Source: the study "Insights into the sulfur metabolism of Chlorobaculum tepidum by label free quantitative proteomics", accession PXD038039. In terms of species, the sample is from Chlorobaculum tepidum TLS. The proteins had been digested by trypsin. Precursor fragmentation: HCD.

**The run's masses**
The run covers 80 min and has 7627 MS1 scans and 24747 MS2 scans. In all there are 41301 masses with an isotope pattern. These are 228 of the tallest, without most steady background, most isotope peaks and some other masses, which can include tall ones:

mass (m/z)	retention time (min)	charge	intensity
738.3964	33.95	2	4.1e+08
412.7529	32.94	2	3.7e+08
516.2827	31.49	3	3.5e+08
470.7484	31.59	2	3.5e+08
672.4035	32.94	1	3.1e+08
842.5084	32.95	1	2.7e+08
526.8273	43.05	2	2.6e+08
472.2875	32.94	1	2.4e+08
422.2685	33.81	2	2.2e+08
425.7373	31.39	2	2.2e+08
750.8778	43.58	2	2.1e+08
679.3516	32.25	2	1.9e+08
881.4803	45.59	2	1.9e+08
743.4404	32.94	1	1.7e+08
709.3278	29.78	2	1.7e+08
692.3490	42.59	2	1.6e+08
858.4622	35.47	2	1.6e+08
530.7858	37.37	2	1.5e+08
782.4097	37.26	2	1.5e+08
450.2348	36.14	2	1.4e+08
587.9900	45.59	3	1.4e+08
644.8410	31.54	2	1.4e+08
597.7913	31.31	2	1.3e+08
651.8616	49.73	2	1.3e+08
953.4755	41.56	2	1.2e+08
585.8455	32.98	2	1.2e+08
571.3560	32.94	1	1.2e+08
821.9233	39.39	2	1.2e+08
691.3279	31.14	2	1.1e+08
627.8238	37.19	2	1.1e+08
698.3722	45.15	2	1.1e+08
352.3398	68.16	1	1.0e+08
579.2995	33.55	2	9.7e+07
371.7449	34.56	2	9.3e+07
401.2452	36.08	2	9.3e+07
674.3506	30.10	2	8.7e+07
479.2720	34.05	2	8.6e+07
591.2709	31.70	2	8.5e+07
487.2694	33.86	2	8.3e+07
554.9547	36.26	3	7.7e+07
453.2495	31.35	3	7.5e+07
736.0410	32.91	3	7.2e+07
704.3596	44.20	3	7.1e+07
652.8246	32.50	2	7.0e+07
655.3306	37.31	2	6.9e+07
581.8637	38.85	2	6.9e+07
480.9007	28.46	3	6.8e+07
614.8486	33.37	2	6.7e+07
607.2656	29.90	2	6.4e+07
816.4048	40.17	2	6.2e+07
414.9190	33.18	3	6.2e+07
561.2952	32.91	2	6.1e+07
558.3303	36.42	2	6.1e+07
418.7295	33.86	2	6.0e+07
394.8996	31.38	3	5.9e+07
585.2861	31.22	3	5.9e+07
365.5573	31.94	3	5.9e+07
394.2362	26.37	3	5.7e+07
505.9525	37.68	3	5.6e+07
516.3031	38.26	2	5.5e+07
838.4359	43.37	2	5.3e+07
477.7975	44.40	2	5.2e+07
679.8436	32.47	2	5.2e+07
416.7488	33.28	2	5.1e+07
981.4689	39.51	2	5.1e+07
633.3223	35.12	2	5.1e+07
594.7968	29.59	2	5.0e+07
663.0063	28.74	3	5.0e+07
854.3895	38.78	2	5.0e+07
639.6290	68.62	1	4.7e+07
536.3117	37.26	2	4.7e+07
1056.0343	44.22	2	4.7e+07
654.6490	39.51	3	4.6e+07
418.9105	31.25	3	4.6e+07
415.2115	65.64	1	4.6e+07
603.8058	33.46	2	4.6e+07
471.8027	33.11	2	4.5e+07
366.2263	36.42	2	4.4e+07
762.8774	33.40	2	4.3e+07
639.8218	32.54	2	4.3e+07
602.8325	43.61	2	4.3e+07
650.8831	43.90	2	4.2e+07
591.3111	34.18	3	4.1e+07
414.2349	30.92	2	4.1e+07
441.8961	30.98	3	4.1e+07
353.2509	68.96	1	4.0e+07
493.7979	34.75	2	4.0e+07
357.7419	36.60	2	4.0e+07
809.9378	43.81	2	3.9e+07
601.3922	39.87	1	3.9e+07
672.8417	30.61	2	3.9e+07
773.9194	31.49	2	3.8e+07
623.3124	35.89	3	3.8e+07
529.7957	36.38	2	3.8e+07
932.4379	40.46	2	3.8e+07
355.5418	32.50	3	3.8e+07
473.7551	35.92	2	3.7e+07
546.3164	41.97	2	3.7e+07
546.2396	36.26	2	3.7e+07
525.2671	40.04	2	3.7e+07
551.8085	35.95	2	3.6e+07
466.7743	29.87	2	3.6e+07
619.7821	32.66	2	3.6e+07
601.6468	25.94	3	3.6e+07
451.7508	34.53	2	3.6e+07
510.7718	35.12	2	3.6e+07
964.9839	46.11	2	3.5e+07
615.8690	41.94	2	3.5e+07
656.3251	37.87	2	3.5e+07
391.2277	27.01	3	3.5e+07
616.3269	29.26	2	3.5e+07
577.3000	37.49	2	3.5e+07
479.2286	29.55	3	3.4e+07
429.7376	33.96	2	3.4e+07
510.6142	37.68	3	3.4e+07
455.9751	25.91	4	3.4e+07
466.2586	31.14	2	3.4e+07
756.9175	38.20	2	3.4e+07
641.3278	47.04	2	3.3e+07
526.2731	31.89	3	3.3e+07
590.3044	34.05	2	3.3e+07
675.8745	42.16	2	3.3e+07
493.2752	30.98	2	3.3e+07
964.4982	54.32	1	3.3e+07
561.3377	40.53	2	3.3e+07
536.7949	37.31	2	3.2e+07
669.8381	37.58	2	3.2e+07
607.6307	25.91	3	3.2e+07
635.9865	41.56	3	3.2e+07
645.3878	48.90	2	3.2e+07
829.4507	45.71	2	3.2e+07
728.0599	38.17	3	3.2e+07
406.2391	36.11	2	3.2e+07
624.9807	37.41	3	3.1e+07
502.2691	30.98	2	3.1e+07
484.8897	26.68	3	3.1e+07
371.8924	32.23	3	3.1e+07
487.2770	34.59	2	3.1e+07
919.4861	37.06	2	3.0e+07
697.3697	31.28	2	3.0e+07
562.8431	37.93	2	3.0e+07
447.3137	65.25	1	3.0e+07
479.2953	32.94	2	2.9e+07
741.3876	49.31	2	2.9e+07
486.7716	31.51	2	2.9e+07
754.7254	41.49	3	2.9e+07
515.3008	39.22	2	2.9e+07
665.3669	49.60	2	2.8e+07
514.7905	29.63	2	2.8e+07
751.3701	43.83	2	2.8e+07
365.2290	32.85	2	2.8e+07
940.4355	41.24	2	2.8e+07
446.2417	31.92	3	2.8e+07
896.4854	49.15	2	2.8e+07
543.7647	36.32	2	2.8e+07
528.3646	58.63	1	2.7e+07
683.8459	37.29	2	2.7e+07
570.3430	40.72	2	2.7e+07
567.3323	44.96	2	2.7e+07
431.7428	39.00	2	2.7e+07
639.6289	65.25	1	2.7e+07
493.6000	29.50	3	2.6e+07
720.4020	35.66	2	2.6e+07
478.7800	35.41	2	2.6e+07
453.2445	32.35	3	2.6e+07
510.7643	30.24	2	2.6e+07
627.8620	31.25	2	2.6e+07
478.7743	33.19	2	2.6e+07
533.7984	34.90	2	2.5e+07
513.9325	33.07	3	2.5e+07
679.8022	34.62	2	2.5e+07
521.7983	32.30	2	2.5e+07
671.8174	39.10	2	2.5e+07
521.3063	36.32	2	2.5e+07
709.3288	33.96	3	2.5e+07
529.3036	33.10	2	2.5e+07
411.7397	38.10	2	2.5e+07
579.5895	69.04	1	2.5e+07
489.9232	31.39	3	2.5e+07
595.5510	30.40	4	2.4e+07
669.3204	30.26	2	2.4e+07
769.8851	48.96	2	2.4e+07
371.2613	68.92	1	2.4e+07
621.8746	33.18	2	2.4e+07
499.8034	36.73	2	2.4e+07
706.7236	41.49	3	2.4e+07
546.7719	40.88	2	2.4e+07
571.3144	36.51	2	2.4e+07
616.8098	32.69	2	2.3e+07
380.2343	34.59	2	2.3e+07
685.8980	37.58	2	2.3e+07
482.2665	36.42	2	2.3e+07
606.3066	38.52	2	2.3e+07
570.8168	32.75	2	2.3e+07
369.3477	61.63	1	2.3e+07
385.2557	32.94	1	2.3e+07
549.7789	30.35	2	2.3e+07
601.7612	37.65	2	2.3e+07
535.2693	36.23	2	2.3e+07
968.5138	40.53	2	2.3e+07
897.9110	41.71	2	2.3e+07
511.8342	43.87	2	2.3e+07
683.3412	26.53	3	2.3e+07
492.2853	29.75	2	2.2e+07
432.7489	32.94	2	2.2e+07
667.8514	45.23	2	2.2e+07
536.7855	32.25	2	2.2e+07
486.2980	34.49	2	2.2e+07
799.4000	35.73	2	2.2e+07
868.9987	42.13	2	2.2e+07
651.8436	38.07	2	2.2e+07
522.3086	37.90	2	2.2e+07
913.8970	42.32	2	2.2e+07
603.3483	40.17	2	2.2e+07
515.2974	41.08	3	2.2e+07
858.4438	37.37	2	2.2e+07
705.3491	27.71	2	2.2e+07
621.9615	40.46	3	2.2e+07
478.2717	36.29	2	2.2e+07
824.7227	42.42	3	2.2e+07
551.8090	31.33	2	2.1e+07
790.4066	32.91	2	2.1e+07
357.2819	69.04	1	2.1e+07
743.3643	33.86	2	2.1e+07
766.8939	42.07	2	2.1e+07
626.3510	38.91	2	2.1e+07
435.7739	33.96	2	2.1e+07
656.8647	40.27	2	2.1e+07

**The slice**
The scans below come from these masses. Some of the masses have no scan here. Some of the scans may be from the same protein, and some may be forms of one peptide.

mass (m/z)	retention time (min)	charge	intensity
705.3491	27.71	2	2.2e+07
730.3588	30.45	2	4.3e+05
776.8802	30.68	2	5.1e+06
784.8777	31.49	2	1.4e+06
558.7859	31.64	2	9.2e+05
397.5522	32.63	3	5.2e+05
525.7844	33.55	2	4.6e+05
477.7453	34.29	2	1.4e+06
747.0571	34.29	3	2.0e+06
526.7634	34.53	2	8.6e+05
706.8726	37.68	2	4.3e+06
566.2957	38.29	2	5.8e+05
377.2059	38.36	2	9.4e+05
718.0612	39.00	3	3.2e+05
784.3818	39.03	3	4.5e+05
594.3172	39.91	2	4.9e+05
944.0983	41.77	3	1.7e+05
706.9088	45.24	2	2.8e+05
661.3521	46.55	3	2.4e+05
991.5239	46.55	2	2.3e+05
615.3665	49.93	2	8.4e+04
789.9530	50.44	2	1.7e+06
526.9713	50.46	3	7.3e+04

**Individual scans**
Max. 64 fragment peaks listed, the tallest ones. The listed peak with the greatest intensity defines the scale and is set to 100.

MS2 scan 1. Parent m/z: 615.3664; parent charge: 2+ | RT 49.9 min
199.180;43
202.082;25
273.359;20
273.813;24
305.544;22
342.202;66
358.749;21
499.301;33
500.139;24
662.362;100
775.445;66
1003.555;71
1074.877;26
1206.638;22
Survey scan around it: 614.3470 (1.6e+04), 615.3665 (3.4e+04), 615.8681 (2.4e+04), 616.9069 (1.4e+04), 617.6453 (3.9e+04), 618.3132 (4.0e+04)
ID: LLDLLYGGPLR
Certainty: 99%
Fragment ions: 199.180: a2; 342.202: b3; 499.301: y5; 662.362: y6; 775.445: y7; 1003.555: y9

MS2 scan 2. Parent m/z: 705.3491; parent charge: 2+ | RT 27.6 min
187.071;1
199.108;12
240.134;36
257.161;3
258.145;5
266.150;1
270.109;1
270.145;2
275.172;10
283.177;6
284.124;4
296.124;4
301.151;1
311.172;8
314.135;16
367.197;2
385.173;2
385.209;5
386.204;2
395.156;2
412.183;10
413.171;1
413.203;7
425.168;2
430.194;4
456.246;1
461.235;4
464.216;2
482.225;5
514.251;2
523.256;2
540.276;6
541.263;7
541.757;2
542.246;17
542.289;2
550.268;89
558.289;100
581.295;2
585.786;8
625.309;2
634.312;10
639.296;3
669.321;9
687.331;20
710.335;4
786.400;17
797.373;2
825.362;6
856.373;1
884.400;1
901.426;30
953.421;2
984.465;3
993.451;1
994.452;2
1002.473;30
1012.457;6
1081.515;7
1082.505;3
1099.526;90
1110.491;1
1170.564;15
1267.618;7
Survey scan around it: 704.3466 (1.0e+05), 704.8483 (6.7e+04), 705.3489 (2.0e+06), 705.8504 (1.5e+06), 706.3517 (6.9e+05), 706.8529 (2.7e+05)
ID: AAPAPTDVEPGEQK
Certainty: 99%
Fragment ions: 187.071: GE internal; 199.108: PT internal; 240.134: b3; 257.161: y2-H2O; 258.145: y2-NH3; 266.150: PAP internal; 270.145: APT internal; 275.172: y2; 283.177: a4; 284.124: EPG internal; 296.124: PTD-H2O internal; 311.172: b4; 314.135: PTD internal; 367.197: PAPT internal; 385.173: APTD internal; 386.204: y3-H2O; 412.183: PGEQ internal; 413.203: PTDV internal; 461.235: y4; 482.225: PAPTD internal; 540.276: y5-H2O; 541.263: y5-NH3; 541.757: y10-NH3^2; 542.246: PTDVE internal; 550.268: y10^2; 558.289: y5; 581.295: PAPTDV internal; 585.786: y11^2; 625.309: y12-H2O^2; 634.312: y12^2; 639.296: PTDVEP internal; 669.321: y6-H2O; 687.331: y6; 786.400: y7; 884.400: y8-NH3; 901.426: y8; 984.465: y9-H2O; 1002.473: y9; 1081.515: y10-H2O; 1082.505: y10-NH3; 1099.526: y10; 1170.564: y11; 1267.618: y12

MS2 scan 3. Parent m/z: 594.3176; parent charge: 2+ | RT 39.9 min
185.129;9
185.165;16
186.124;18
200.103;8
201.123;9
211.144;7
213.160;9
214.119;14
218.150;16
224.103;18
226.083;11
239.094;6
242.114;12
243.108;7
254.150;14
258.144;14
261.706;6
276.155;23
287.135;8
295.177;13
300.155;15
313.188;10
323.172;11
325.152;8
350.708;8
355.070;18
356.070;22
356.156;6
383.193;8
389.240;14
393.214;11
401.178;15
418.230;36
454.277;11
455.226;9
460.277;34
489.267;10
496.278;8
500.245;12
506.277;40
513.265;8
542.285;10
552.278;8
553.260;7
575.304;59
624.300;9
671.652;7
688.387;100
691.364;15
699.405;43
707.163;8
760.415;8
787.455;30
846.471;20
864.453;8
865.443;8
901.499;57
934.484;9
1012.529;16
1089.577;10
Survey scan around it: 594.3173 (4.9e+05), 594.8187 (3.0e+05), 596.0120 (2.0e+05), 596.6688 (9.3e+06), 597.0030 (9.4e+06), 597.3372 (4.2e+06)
ID: SAQNVLDALEK
Certainty: 99%
Fragment ions: 185.129: AL internal; 185.165: VL-CO internal; 186.124: NV-CO internal; 200.103: AQ internal; 213.160: VL internal; 214.119: NV internal; 243.108: QN internal; 258.144: y2-H2O; 276.155: y2; 287.135: b3; 300.155: LDA internal; 389.240: y3; 401.178: b4; 460.277: y4; 500.245: b5; 506.277: y9-H2O^2; 542.285: y10-NH3^2; 575.304: y5; 688.387: y6; 787.455: y7; 901.499: y8; 1012.529: y9-NH3

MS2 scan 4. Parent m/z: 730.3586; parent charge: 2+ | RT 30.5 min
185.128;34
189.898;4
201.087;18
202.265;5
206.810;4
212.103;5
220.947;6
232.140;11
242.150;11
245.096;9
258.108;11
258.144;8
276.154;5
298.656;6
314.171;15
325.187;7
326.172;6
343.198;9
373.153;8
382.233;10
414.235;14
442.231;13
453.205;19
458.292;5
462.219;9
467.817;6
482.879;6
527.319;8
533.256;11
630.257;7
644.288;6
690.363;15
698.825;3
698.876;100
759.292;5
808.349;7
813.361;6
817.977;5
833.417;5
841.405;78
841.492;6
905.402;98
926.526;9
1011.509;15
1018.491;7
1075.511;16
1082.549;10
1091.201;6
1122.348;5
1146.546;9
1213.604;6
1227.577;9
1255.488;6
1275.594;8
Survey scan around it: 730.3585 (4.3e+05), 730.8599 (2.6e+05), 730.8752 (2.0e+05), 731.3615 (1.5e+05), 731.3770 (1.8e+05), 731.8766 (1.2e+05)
ID: LAEAGLPM[+15.9949]QAGEEK
Certainty: 99%
Fragment ions: 185.128: b2; 242.150: AGL internal; 258.108: EAG internal; 258.144: y2-H2O; 276.154: y2; 314.171: b3; 373.153: PM[+15.9949]Q internal; 414.235: a5; 442.231: b5; 453.205: y8^2; 462.219: y4; 533.256: y5; 630.257: PM[+15.9949]QAGE internal; 644.288: y6-NH3; 808.349: y7; 841.405: y8-CH4SO; 905.402: y8; 1011.509: y10-CH4SO; 1018.491: y9; 1075.511: y10; 1082.549: y11-CH4SO; 1146.546: y11; 1275.594: y12

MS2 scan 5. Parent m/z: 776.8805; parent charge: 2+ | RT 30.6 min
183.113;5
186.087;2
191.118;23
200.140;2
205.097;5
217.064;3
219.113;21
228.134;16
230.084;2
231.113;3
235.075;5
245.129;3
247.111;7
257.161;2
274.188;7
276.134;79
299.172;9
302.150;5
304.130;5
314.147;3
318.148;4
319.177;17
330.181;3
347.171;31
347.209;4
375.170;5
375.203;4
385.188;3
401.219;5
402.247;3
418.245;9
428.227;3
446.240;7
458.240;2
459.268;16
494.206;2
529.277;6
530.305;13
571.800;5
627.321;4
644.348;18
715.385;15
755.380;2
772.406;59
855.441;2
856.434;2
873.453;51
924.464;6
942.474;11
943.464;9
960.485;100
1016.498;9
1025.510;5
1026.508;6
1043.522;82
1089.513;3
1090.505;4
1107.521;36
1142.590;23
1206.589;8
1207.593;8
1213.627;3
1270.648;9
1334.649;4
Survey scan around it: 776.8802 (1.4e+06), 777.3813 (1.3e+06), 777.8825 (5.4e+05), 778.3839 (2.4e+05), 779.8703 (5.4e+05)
ID: AFGAVM[+15.9949]STGANAGQVR
Certainty: 99%
Fragment ions: 186.087: AN internal; 191.118: a2; 200.140: QV-CO internal; 205.097: FG internal; 217.064: M[+15.9949]S-H2O internal; 219.113: b2; 228.134: QV internal; 235.075: M[+15.9949]S internal; 247.111: VM[+15.9949] internal; 257.161: y2-NH3; 274.188: y2; 276.134: b3; 314.147: GANA internal; 318.148: AVM[+15.9949] internal; 319.177: a4; 347.171: b4; 375.170: GAVM[+15.9949] internal; 375.203: FGAV internal; 402.247: y3; 418.245: a5; 428.227: b5-H2O; 446.240: b5; 459.268: y4; 529.277: b6-CH4SO; 530.305: y5; 627.321: y6-NH3; 644.348: y6; 715.385: y7; 755.380: y8-NH3; 772.406: y8; 855.441: y9-H2O; 856.434: y9-NH3; 873.453: y9; 942.474: y10-H2O; 943.464: y10-NH3; 960.485: y10; 1043.522: y11-CH4SO; 1089.513: y11-H2O; 1107.521: y11; 1142.590: y12-CH4SO; 1206.589: y12; 1207.593: y12 isotope; 1213.627: y13-CH4SO; 1270.648: y14-CH4SO; 1334.649: y14

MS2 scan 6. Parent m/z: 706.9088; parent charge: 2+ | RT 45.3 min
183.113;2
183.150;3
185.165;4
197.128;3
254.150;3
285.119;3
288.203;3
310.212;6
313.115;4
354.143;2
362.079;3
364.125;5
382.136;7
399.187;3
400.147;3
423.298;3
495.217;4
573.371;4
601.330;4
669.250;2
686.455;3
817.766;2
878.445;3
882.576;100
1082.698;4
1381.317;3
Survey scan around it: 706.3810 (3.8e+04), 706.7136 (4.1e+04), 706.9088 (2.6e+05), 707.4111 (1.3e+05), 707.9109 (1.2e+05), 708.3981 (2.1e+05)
ID: EGGSSIPVIIITAR
Certainty: 90%
Fragment ions: 197.128: PV internal; 310.212: IPV internal; 313.115: b4-H2O; 400.147: b5-H2O; 423.298: IPVI internal; 573.371: y5; 686.455: y6; 882.576: y8; 1082.698: y10

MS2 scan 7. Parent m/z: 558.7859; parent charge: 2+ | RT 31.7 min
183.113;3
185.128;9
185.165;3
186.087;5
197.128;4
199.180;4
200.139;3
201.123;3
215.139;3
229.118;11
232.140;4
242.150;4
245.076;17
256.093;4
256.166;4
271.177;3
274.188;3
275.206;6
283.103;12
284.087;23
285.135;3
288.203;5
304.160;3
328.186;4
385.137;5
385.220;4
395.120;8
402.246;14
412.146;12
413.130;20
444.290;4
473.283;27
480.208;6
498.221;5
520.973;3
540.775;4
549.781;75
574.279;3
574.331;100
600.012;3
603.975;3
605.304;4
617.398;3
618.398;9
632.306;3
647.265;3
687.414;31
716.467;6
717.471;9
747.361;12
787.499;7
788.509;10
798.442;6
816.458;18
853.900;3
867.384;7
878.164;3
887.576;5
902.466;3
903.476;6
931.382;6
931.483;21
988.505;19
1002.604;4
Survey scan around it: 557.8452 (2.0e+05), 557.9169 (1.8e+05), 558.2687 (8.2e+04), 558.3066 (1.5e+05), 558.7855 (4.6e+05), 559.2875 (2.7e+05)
ID: QGDEITANLR
Certainty: 99%
Fragment ions: 186.087: b2; 197.128: IT-H2O internal; 215.139: IT internal; 245.076: DE internal; 271.177: y2-NH3; 283.103: b3-H2O; 284.087: b3-NH3; 288.203: y2; 385.220: y3-NH3; 402.246: y3; 412.146: b4-H2O; 413.130: b4-NH3; 473.283: y4; 549.781: p-H2O^2; 574.331: y5; 687.414: y6; 798.442: y7-H2O; 816.458: y7; 931.483: y8; 988.505: y9
Probably mixed in: IDVAVATVAKK/2 at m/z 557.85, with 229.118: b2; 275.206: y2; 328.186: b3; 617.398: y6; 716.467: y7; 787.499: y8

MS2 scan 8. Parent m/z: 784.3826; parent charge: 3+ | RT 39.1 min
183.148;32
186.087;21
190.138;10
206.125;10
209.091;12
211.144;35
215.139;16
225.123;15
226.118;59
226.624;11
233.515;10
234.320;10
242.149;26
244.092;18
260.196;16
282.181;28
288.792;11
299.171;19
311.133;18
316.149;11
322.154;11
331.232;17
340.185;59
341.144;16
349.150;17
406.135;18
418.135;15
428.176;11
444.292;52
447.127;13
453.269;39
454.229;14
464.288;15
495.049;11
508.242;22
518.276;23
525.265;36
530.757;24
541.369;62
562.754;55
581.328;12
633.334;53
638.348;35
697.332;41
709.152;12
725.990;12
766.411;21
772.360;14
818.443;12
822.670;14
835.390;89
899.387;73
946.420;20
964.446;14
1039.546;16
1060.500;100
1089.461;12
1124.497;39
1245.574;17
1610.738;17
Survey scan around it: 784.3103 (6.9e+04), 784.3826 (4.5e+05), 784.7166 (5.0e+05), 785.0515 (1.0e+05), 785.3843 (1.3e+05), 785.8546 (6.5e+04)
ID: not identified

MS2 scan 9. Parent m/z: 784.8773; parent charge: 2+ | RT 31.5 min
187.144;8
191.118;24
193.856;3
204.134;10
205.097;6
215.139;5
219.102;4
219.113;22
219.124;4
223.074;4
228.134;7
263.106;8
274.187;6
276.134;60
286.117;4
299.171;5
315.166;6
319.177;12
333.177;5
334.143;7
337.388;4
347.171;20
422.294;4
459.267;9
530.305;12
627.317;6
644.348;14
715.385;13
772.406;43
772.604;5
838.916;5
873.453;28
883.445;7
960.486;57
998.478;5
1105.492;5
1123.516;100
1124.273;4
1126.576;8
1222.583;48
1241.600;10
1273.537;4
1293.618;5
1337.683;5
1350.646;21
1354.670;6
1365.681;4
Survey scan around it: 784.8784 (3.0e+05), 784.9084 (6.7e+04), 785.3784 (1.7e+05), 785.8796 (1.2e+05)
Against scan 5, this peptide measures about 15.99 Da heavier. Shared peaks include scan 5's y2, y4, y5, y6, y7, y8, y9 and y10. Shifted by that mass: scan 5's y11 to 1123.516, y12 to 1222.583, y14 to 1350.646.
ID: AFGAVM[+31.9898]STGANAGQVR
Certainty: 90%
Fragment ions: 191.118: a2; 205.097: FG internal; 219.113: b2; 228.134: QV internal; 263.106: VM[+31.9898] internal; 274.187: y2; 276.134: b3; 319.177: a4; 334.143: AVM[+31.9898] internal; 347.171: b4; 459.267: y4; 530.305: y5; 627.317: y6-NH3; 644.348: y6; 715.385: y7; 772.406: y8; 873.453: y9; 960.486: y10; 1123.516: y11; 1222.583: y12; 1293.618: y13; 1350.646: y14

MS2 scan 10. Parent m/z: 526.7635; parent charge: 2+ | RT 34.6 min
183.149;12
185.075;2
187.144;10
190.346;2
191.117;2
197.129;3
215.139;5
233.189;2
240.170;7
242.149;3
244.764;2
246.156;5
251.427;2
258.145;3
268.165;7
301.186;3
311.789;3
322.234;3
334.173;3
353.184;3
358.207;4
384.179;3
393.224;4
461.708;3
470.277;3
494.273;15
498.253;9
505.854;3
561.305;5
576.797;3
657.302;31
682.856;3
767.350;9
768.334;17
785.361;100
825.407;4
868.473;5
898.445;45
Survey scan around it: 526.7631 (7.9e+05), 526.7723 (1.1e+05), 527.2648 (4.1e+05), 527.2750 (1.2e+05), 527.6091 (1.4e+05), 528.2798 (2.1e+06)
ID: GPIQM[+31.9898]TFAR
Certainty: 90%
Fragment ions: 240.170: a3; 242.149: IQ internal; 246.156: y2; 268.165: b3; 384.179: y6-H2O^2; 393.224: y3; 494.273: y4; 498.253: y8^2; 657.302: y5; 767.350: y6-H2O; 768.334: y6-NH3; 785.361: y6; 898.445: y7

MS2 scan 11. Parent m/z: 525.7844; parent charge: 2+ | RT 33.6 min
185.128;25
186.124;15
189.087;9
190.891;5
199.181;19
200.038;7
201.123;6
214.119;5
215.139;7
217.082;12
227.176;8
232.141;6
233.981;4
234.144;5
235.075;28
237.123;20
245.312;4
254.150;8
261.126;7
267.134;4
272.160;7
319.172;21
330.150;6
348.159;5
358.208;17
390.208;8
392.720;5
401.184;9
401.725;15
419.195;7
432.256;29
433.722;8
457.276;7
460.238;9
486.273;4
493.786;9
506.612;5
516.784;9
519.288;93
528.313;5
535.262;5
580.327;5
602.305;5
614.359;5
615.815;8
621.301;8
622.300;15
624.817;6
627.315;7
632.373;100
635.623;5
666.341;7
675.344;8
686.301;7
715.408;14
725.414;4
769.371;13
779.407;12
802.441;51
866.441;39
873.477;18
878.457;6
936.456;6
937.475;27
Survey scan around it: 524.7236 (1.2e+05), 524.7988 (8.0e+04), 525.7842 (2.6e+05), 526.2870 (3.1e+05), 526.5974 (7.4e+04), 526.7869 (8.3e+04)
ID: LASM[+15.9949]LSLSGR
Certainty: 99%
Fragment ions: 185.128: b2; 201.123: LS internal; 232.141: y2; 235.075: SM[+15.9949] internal; 254.150: b3-H2O; 261.126: M[+15.9949]L internal; 272.160: b3; 319.172: y3; 330.150: SM[+15.9949]L-H2O internal; 348.159: SM[+15.9949]L internal; 358.208: y7-CH4SO^2; 390.208: y7^2; 401.184: b4-H2O; 401.725: y8-CH4SO^2; 419.195: b4; 432.256: y4; 433.722: y8^2; 460.238: y9-H2O^2; 493.786: p-CH4SO^2; 516.784: p-H2O^2; 519.288: y5; 614.359: y6-H2O; 632.373: y6; 715.408: y7-CH4SO; 779.407: y7; 802.441: y8-CH4SO; 866.441: y8; 873.477: y9-CH4SO; 937.475: y9

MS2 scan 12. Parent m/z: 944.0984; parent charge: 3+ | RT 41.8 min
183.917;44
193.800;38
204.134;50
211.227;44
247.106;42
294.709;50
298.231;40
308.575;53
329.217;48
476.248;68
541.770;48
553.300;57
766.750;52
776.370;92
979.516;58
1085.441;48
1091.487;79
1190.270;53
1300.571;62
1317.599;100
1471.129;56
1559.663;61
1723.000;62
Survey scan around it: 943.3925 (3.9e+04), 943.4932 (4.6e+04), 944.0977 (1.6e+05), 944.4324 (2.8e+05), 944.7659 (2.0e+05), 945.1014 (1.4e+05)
ID: VGISSADASSTSYTVSPEWEWNSANGK
Certainty: 60%
Fragment ions: 204.134: y2; 476.248: y5; 776.370: y7; 1091.487: y9; 1300.571: y11-NH3; 1317.599: y11

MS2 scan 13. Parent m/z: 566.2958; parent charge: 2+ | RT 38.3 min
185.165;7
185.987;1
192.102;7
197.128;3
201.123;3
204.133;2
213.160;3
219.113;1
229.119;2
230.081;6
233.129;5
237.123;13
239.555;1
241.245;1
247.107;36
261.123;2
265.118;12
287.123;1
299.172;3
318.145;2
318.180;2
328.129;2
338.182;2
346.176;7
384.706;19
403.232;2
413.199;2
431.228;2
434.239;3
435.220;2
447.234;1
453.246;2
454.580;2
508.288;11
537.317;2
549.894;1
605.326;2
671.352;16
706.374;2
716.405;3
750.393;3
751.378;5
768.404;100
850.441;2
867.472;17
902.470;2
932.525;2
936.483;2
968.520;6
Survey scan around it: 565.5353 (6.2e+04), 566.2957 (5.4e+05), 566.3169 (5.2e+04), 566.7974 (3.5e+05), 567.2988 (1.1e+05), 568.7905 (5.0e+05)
ID: YTVPYGLYR
Certainty: 99%
Fragment ions: 197.128: VP internal; 201.123: TV internal; 233.129: PY-CO internal; 237.123: a2; 247.107: b2-H2O; 261.123: PY internal; 265.118: b2; 318.145: PYG internal; 338.182: y2; 346.176: b3-H2O; 384.706: y6^2; 431.228: PYGL internal; 434.239: y7^2; 508.288: y4; 671.352: y5; 751.378: y6-NH3; 768.404: y6; 850.441: y7-NH3; 867.472: y7; 968.520: y8

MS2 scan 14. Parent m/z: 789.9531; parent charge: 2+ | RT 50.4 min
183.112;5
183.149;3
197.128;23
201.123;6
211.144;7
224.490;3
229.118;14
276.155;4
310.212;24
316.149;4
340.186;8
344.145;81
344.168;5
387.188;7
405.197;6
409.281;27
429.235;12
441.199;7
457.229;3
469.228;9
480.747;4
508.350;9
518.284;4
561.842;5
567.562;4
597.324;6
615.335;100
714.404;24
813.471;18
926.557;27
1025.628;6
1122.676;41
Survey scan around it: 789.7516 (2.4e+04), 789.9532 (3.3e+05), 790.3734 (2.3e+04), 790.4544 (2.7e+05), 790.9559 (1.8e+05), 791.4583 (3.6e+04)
ID: IDDLPVLVVPLEEK
Certainty: 99%
Fragment ions: 183.149: LP-CO internal; 197.128: PV internal; 201.123: a2; 211.144: LP internal; 229.118: b2; 276.155: y2; 310.212: LPV internal; 316.149: a3; 340.186: PLE internal; 344.145: b3; 387.188: y3-H2O; 405.197: y3; 409.281: PVLV internal; 429.235: a4; 441.199: DDLP internal; 457.229: b4; 469.228: PLEE internal; 508.350: PVLVV internal; 518.284: y4; 561.842: y10^2; 597.324: y5-H2O; 615.335: y5; 714.404: y6; 813.471: y7; 926.557: y8; 1025.628: y9; 1122.676: y10

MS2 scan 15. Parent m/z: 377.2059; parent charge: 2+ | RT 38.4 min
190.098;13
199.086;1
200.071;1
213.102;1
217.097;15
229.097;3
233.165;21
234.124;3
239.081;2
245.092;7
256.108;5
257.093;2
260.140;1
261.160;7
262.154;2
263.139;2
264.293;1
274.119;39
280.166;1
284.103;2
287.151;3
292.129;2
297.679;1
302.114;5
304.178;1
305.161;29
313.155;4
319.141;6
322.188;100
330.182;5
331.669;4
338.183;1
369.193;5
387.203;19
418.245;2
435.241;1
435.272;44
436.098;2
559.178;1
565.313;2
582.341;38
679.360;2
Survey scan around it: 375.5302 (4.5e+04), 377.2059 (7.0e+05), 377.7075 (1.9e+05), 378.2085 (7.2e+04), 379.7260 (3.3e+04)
ID: unknown

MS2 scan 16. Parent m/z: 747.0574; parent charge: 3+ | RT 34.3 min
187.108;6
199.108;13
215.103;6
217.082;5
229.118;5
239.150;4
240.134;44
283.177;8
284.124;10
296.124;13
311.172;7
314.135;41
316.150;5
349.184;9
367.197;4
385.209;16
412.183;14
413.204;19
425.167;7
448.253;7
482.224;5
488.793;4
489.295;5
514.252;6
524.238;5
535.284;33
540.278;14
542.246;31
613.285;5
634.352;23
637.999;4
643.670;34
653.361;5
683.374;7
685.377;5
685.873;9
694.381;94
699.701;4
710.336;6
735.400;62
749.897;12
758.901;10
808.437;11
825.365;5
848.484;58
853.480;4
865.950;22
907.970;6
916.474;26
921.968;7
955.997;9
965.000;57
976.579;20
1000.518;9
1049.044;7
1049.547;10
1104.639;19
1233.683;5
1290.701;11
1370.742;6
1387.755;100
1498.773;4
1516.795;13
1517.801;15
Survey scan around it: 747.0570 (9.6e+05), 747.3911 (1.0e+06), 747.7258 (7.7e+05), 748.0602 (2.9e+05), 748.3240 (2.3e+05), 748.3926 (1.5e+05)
Relative to scan 2, the neutral mass is about 829.47 Da heavier. The peaks in common include scan 2's b3 and b4. Moved by the same mass, divided by the ion's charge: that scan's y2 to 1104.639 (y10 here), y4 to 1290.701 (y12 here), y5 to 1387.755 (y13 here), y6 to 1516.795 (y14 here), y10^2 to 965.000 (y18^2 here).
ID: AAPAPTDVEPGEQKLTVSVSSR
Certainty: 99%
Fragment ions: 187.108: VS internal; 199.108: PT internal; 215.103: DV internal; 217.082: TD internal; 229.118: VE internal; 240.134: b3; 283.177: a4; 284.124: EPG internal; 296.124: PTD-H2O internal; 311.172: b4; 314.135: PTD internal; 316.150: TDV internal; 349.184: y3; 367.197: PAPT internal; 412.183: PGEQ internal; 413.204: PTDV internal; 448.253: y4; 482.224: PAPTD internal; 488.793: y9^2; 489.295: y9^2 isotope; 535.284: y5; 540.278: PGEQK internal; 542.246: PTDVE internal; 634.352: y6; 653.361: PGEQKL internal; 685.377: y13-H2O^2; 685.873: y13-NH3^2; 694.381: y13^2; 699.701: y20^3; 735.400: y7; 749.897: y14-H2O^2; 758.901: y14^2; 808.437: y15^2; 848.484: y8; 865.950: y16^2; 916.474: y17^2; 955.997: y18-H2O^2; 965.000: y18^2; 976.579: y9; 1000.518: y19^2; 1049.044: y20^2; 1049.547: y20^2 isotope; 1104.639: y10; 1233.683: y11; 1290.701: y12; 1387.755: y13; 1498.773: y14-H2O; 1516.795: y14; 1517.801: y14 isotope

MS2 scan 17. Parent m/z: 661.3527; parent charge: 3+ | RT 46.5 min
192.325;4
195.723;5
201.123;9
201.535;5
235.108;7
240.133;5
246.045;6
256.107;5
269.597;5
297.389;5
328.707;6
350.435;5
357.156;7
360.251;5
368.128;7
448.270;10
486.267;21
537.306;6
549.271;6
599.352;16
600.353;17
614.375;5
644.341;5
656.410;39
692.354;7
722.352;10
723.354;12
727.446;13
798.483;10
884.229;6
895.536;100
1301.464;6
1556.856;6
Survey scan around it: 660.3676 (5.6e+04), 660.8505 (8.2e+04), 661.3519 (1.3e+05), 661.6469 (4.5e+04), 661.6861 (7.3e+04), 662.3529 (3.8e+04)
ID: VTTSAIGM[+15.9949]YFPAAPTVALR
Certainty: 90%
Fragment ions: 201.123: b2; 240.133: PAA internal; 328.707: y6^2; 368.128: GM[+15.9949]Y internal; 448.270: y9^2; 537.306: PAAPTV internal; 656.410: y6; 727.446: y7; 798.483: y8; 895.536: y9

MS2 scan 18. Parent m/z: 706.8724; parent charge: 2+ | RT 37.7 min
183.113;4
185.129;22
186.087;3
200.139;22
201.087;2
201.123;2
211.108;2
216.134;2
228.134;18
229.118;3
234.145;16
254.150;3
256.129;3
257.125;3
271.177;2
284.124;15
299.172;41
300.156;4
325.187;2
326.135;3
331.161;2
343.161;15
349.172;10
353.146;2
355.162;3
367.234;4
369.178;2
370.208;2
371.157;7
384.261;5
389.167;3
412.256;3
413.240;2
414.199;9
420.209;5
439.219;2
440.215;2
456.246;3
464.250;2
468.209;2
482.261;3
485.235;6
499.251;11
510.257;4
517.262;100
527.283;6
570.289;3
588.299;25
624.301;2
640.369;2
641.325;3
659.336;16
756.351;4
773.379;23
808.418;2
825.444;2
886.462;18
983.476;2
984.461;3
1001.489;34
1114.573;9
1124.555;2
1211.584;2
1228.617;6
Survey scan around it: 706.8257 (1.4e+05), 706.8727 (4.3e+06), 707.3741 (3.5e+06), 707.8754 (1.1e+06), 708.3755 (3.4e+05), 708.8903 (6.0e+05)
ID: ALNIDLNAAPADSK
Certainty: 99%
Fragment ions: 185.129: b2; 186.087: NA internal; 200.139: LN-CO internal; 201.123: ID-CO internal; 216.134: y2-H2O; 228.134: LN internal; 229.118: ID internal; 234.145: y2; 257.125: NAA internal; 271.177: a3; 284.124: PAD internal; 299.172: b3; 331.161: y3-H2O; 343.161: NID internal; 349.172: y3; 355.162: APAD internal; 370.208: LNAA internal; 371.157: PADS internal; 384.261: a4; 412.256: b4; 414.199: DLNA internal; 420.209: y4; 456.246: LNID internal; 499.251: y5-H2O; 510.257: b5-NH3; 517.262: y5; 527.283: b5; 570.289: y6-H2O; 588.299: y6; 640.369: b6; 641.325: y7-H2O; 659.336: y7; 756.351: y8-NH3; 773.379: y8; 808.418: b8-NH3; 825.444: b8; 886.462: y9; 983.476: y10-H2O; 984.461: y10-NH3; 1001.489: y10; 1114.573: y11; 1211.584: y12-NH3; 1228.617: y12

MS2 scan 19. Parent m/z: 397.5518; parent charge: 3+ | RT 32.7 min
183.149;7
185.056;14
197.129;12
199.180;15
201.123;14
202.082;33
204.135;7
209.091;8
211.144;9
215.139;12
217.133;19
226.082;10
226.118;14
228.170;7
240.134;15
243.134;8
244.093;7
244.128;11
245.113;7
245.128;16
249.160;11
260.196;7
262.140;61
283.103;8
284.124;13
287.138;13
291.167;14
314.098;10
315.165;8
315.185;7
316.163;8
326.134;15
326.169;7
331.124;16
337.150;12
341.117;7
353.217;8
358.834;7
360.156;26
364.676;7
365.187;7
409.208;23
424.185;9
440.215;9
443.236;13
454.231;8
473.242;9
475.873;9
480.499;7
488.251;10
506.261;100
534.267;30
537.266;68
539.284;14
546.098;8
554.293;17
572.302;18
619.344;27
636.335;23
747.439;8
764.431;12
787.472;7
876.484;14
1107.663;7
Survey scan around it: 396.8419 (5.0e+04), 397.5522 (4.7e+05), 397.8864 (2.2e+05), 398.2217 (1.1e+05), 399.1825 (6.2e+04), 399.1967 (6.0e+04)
ID: ISNEKLPFDK
Certainty: 99%
Fragment ions: 201.123: b2; 244.128: y2-H2O; 245.113: y2-NH3; 262.140: y2; 315.165: b3; 331.124: SNE internal; 360.156: PFD internal; 409.208: y3; 473.242: LPFD internal; 488.251: y4-H2O; 506.261: y4; 539.284: y9^2; 554.293: b5-H2O; 572.302: b5; 619.344: y5; 747.439: y6; 764.431: b7-H2O; 876.484: y7

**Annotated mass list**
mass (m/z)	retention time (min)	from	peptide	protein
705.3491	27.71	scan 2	AAPAPTDVEPGEQK	DUF541 domain-containing protein (Q8KBC2)
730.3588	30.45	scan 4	LAEAGLPM[+15.9949]QAGEEK	ligA
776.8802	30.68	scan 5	AFGAVM[+15.9949]STGANAGQVR	CRISPR-associated protein, TM1801 family (Q8KDC2)
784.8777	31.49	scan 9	AFGAVM[+31.9898]STGANAGQVR	CRISPR-associated protein, TM1801 family (Q8KDC2)
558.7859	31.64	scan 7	QGDEITANLR	ligA
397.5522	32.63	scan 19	ISNEKLPFDK	lgt
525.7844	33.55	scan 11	LASM[+15.9949]LSLSGR	ppc
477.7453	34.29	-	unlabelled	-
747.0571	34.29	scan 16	AAPAPTDVEPGEQKLTVSVSSR	DUF541 domain-containing protein (Q8KBC2)
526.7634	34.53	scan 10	GPIQM[+31.9898]TFAR	CRISPR-associated protein, TM1801 family (Q8KDC2)
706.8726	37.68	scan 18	ALNIDLNAAPADSK	CRISPR-associated protein, TM1801 family (Q8KDC2)
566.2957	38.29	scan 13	YTVPYGLYR	CRISPR-associated protein, TM1801 family (Q8KDC2)
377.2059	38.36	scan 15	unlabelled	-
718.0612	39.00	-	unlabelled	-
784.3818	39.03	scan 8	unlabelled	-
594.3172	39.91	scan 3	SAQNVLDALEK	ligA
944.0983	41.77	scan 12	VGISSADASSTSYTVSPEWEWNSANGK (uncertain)	DUF541 domain-containing protein (Q8KBC2), if the peptide is right
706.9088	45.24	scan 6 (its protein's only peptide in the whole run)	EGGSSIPVIIITAR	DNA-binding response regulator (Q8KFX6) (rests on one peptide)
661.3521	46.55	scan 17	VTTSAIGM[+15.9949]YFPAAPTVALR	lgt
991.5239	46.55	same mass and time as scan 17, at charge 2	VTTSAIGM[+15.9949]YFPAAPTVALR	lgt
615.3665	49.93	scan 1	LLDLLYGGPLR	ppc
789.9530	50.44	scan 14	IDDLPVLVVPLEEK	proA
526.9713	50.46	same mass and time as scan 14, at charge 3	IDDLPVLVVPLEEK	proA

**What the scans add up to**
- Scans 1 and 11: 2 peptides of Phosphoenolpyruvate carboxylase (ppc, Q8KBZ2). These scans cover residues 282-291 and 839-849 of its 914 residues.
- Scans 2 and 16: 2 peptides of DUF541 domain-containing protein (CT1867, Q8KBC2). These scans cover residues 202-223 of its 232 residues. Scan 12 may belong here too.
- Scans 3, 4 and 7: 3 peptides of DNA ligase (ligA, Q8KF74). These scans cover residues 145-154, 499-509 and 583-596 of its 674 residues.
- Scans 5, 9, 10, 13 and 18: 4 peptides of CRISPR-associated protein, TM1801 family (CT1132, Q8KDC2). These scans cover residues 80-93, 125-149 and 186-194 of its 299 residues.
- Scans 17 and 19: 2 peptides of Phosphatidylglycerol--prolipoprotein diacylglyceryl transferase (lgt, Q8KDG0). These scans cover residues 49-58 and 171-189 of its 289 residues.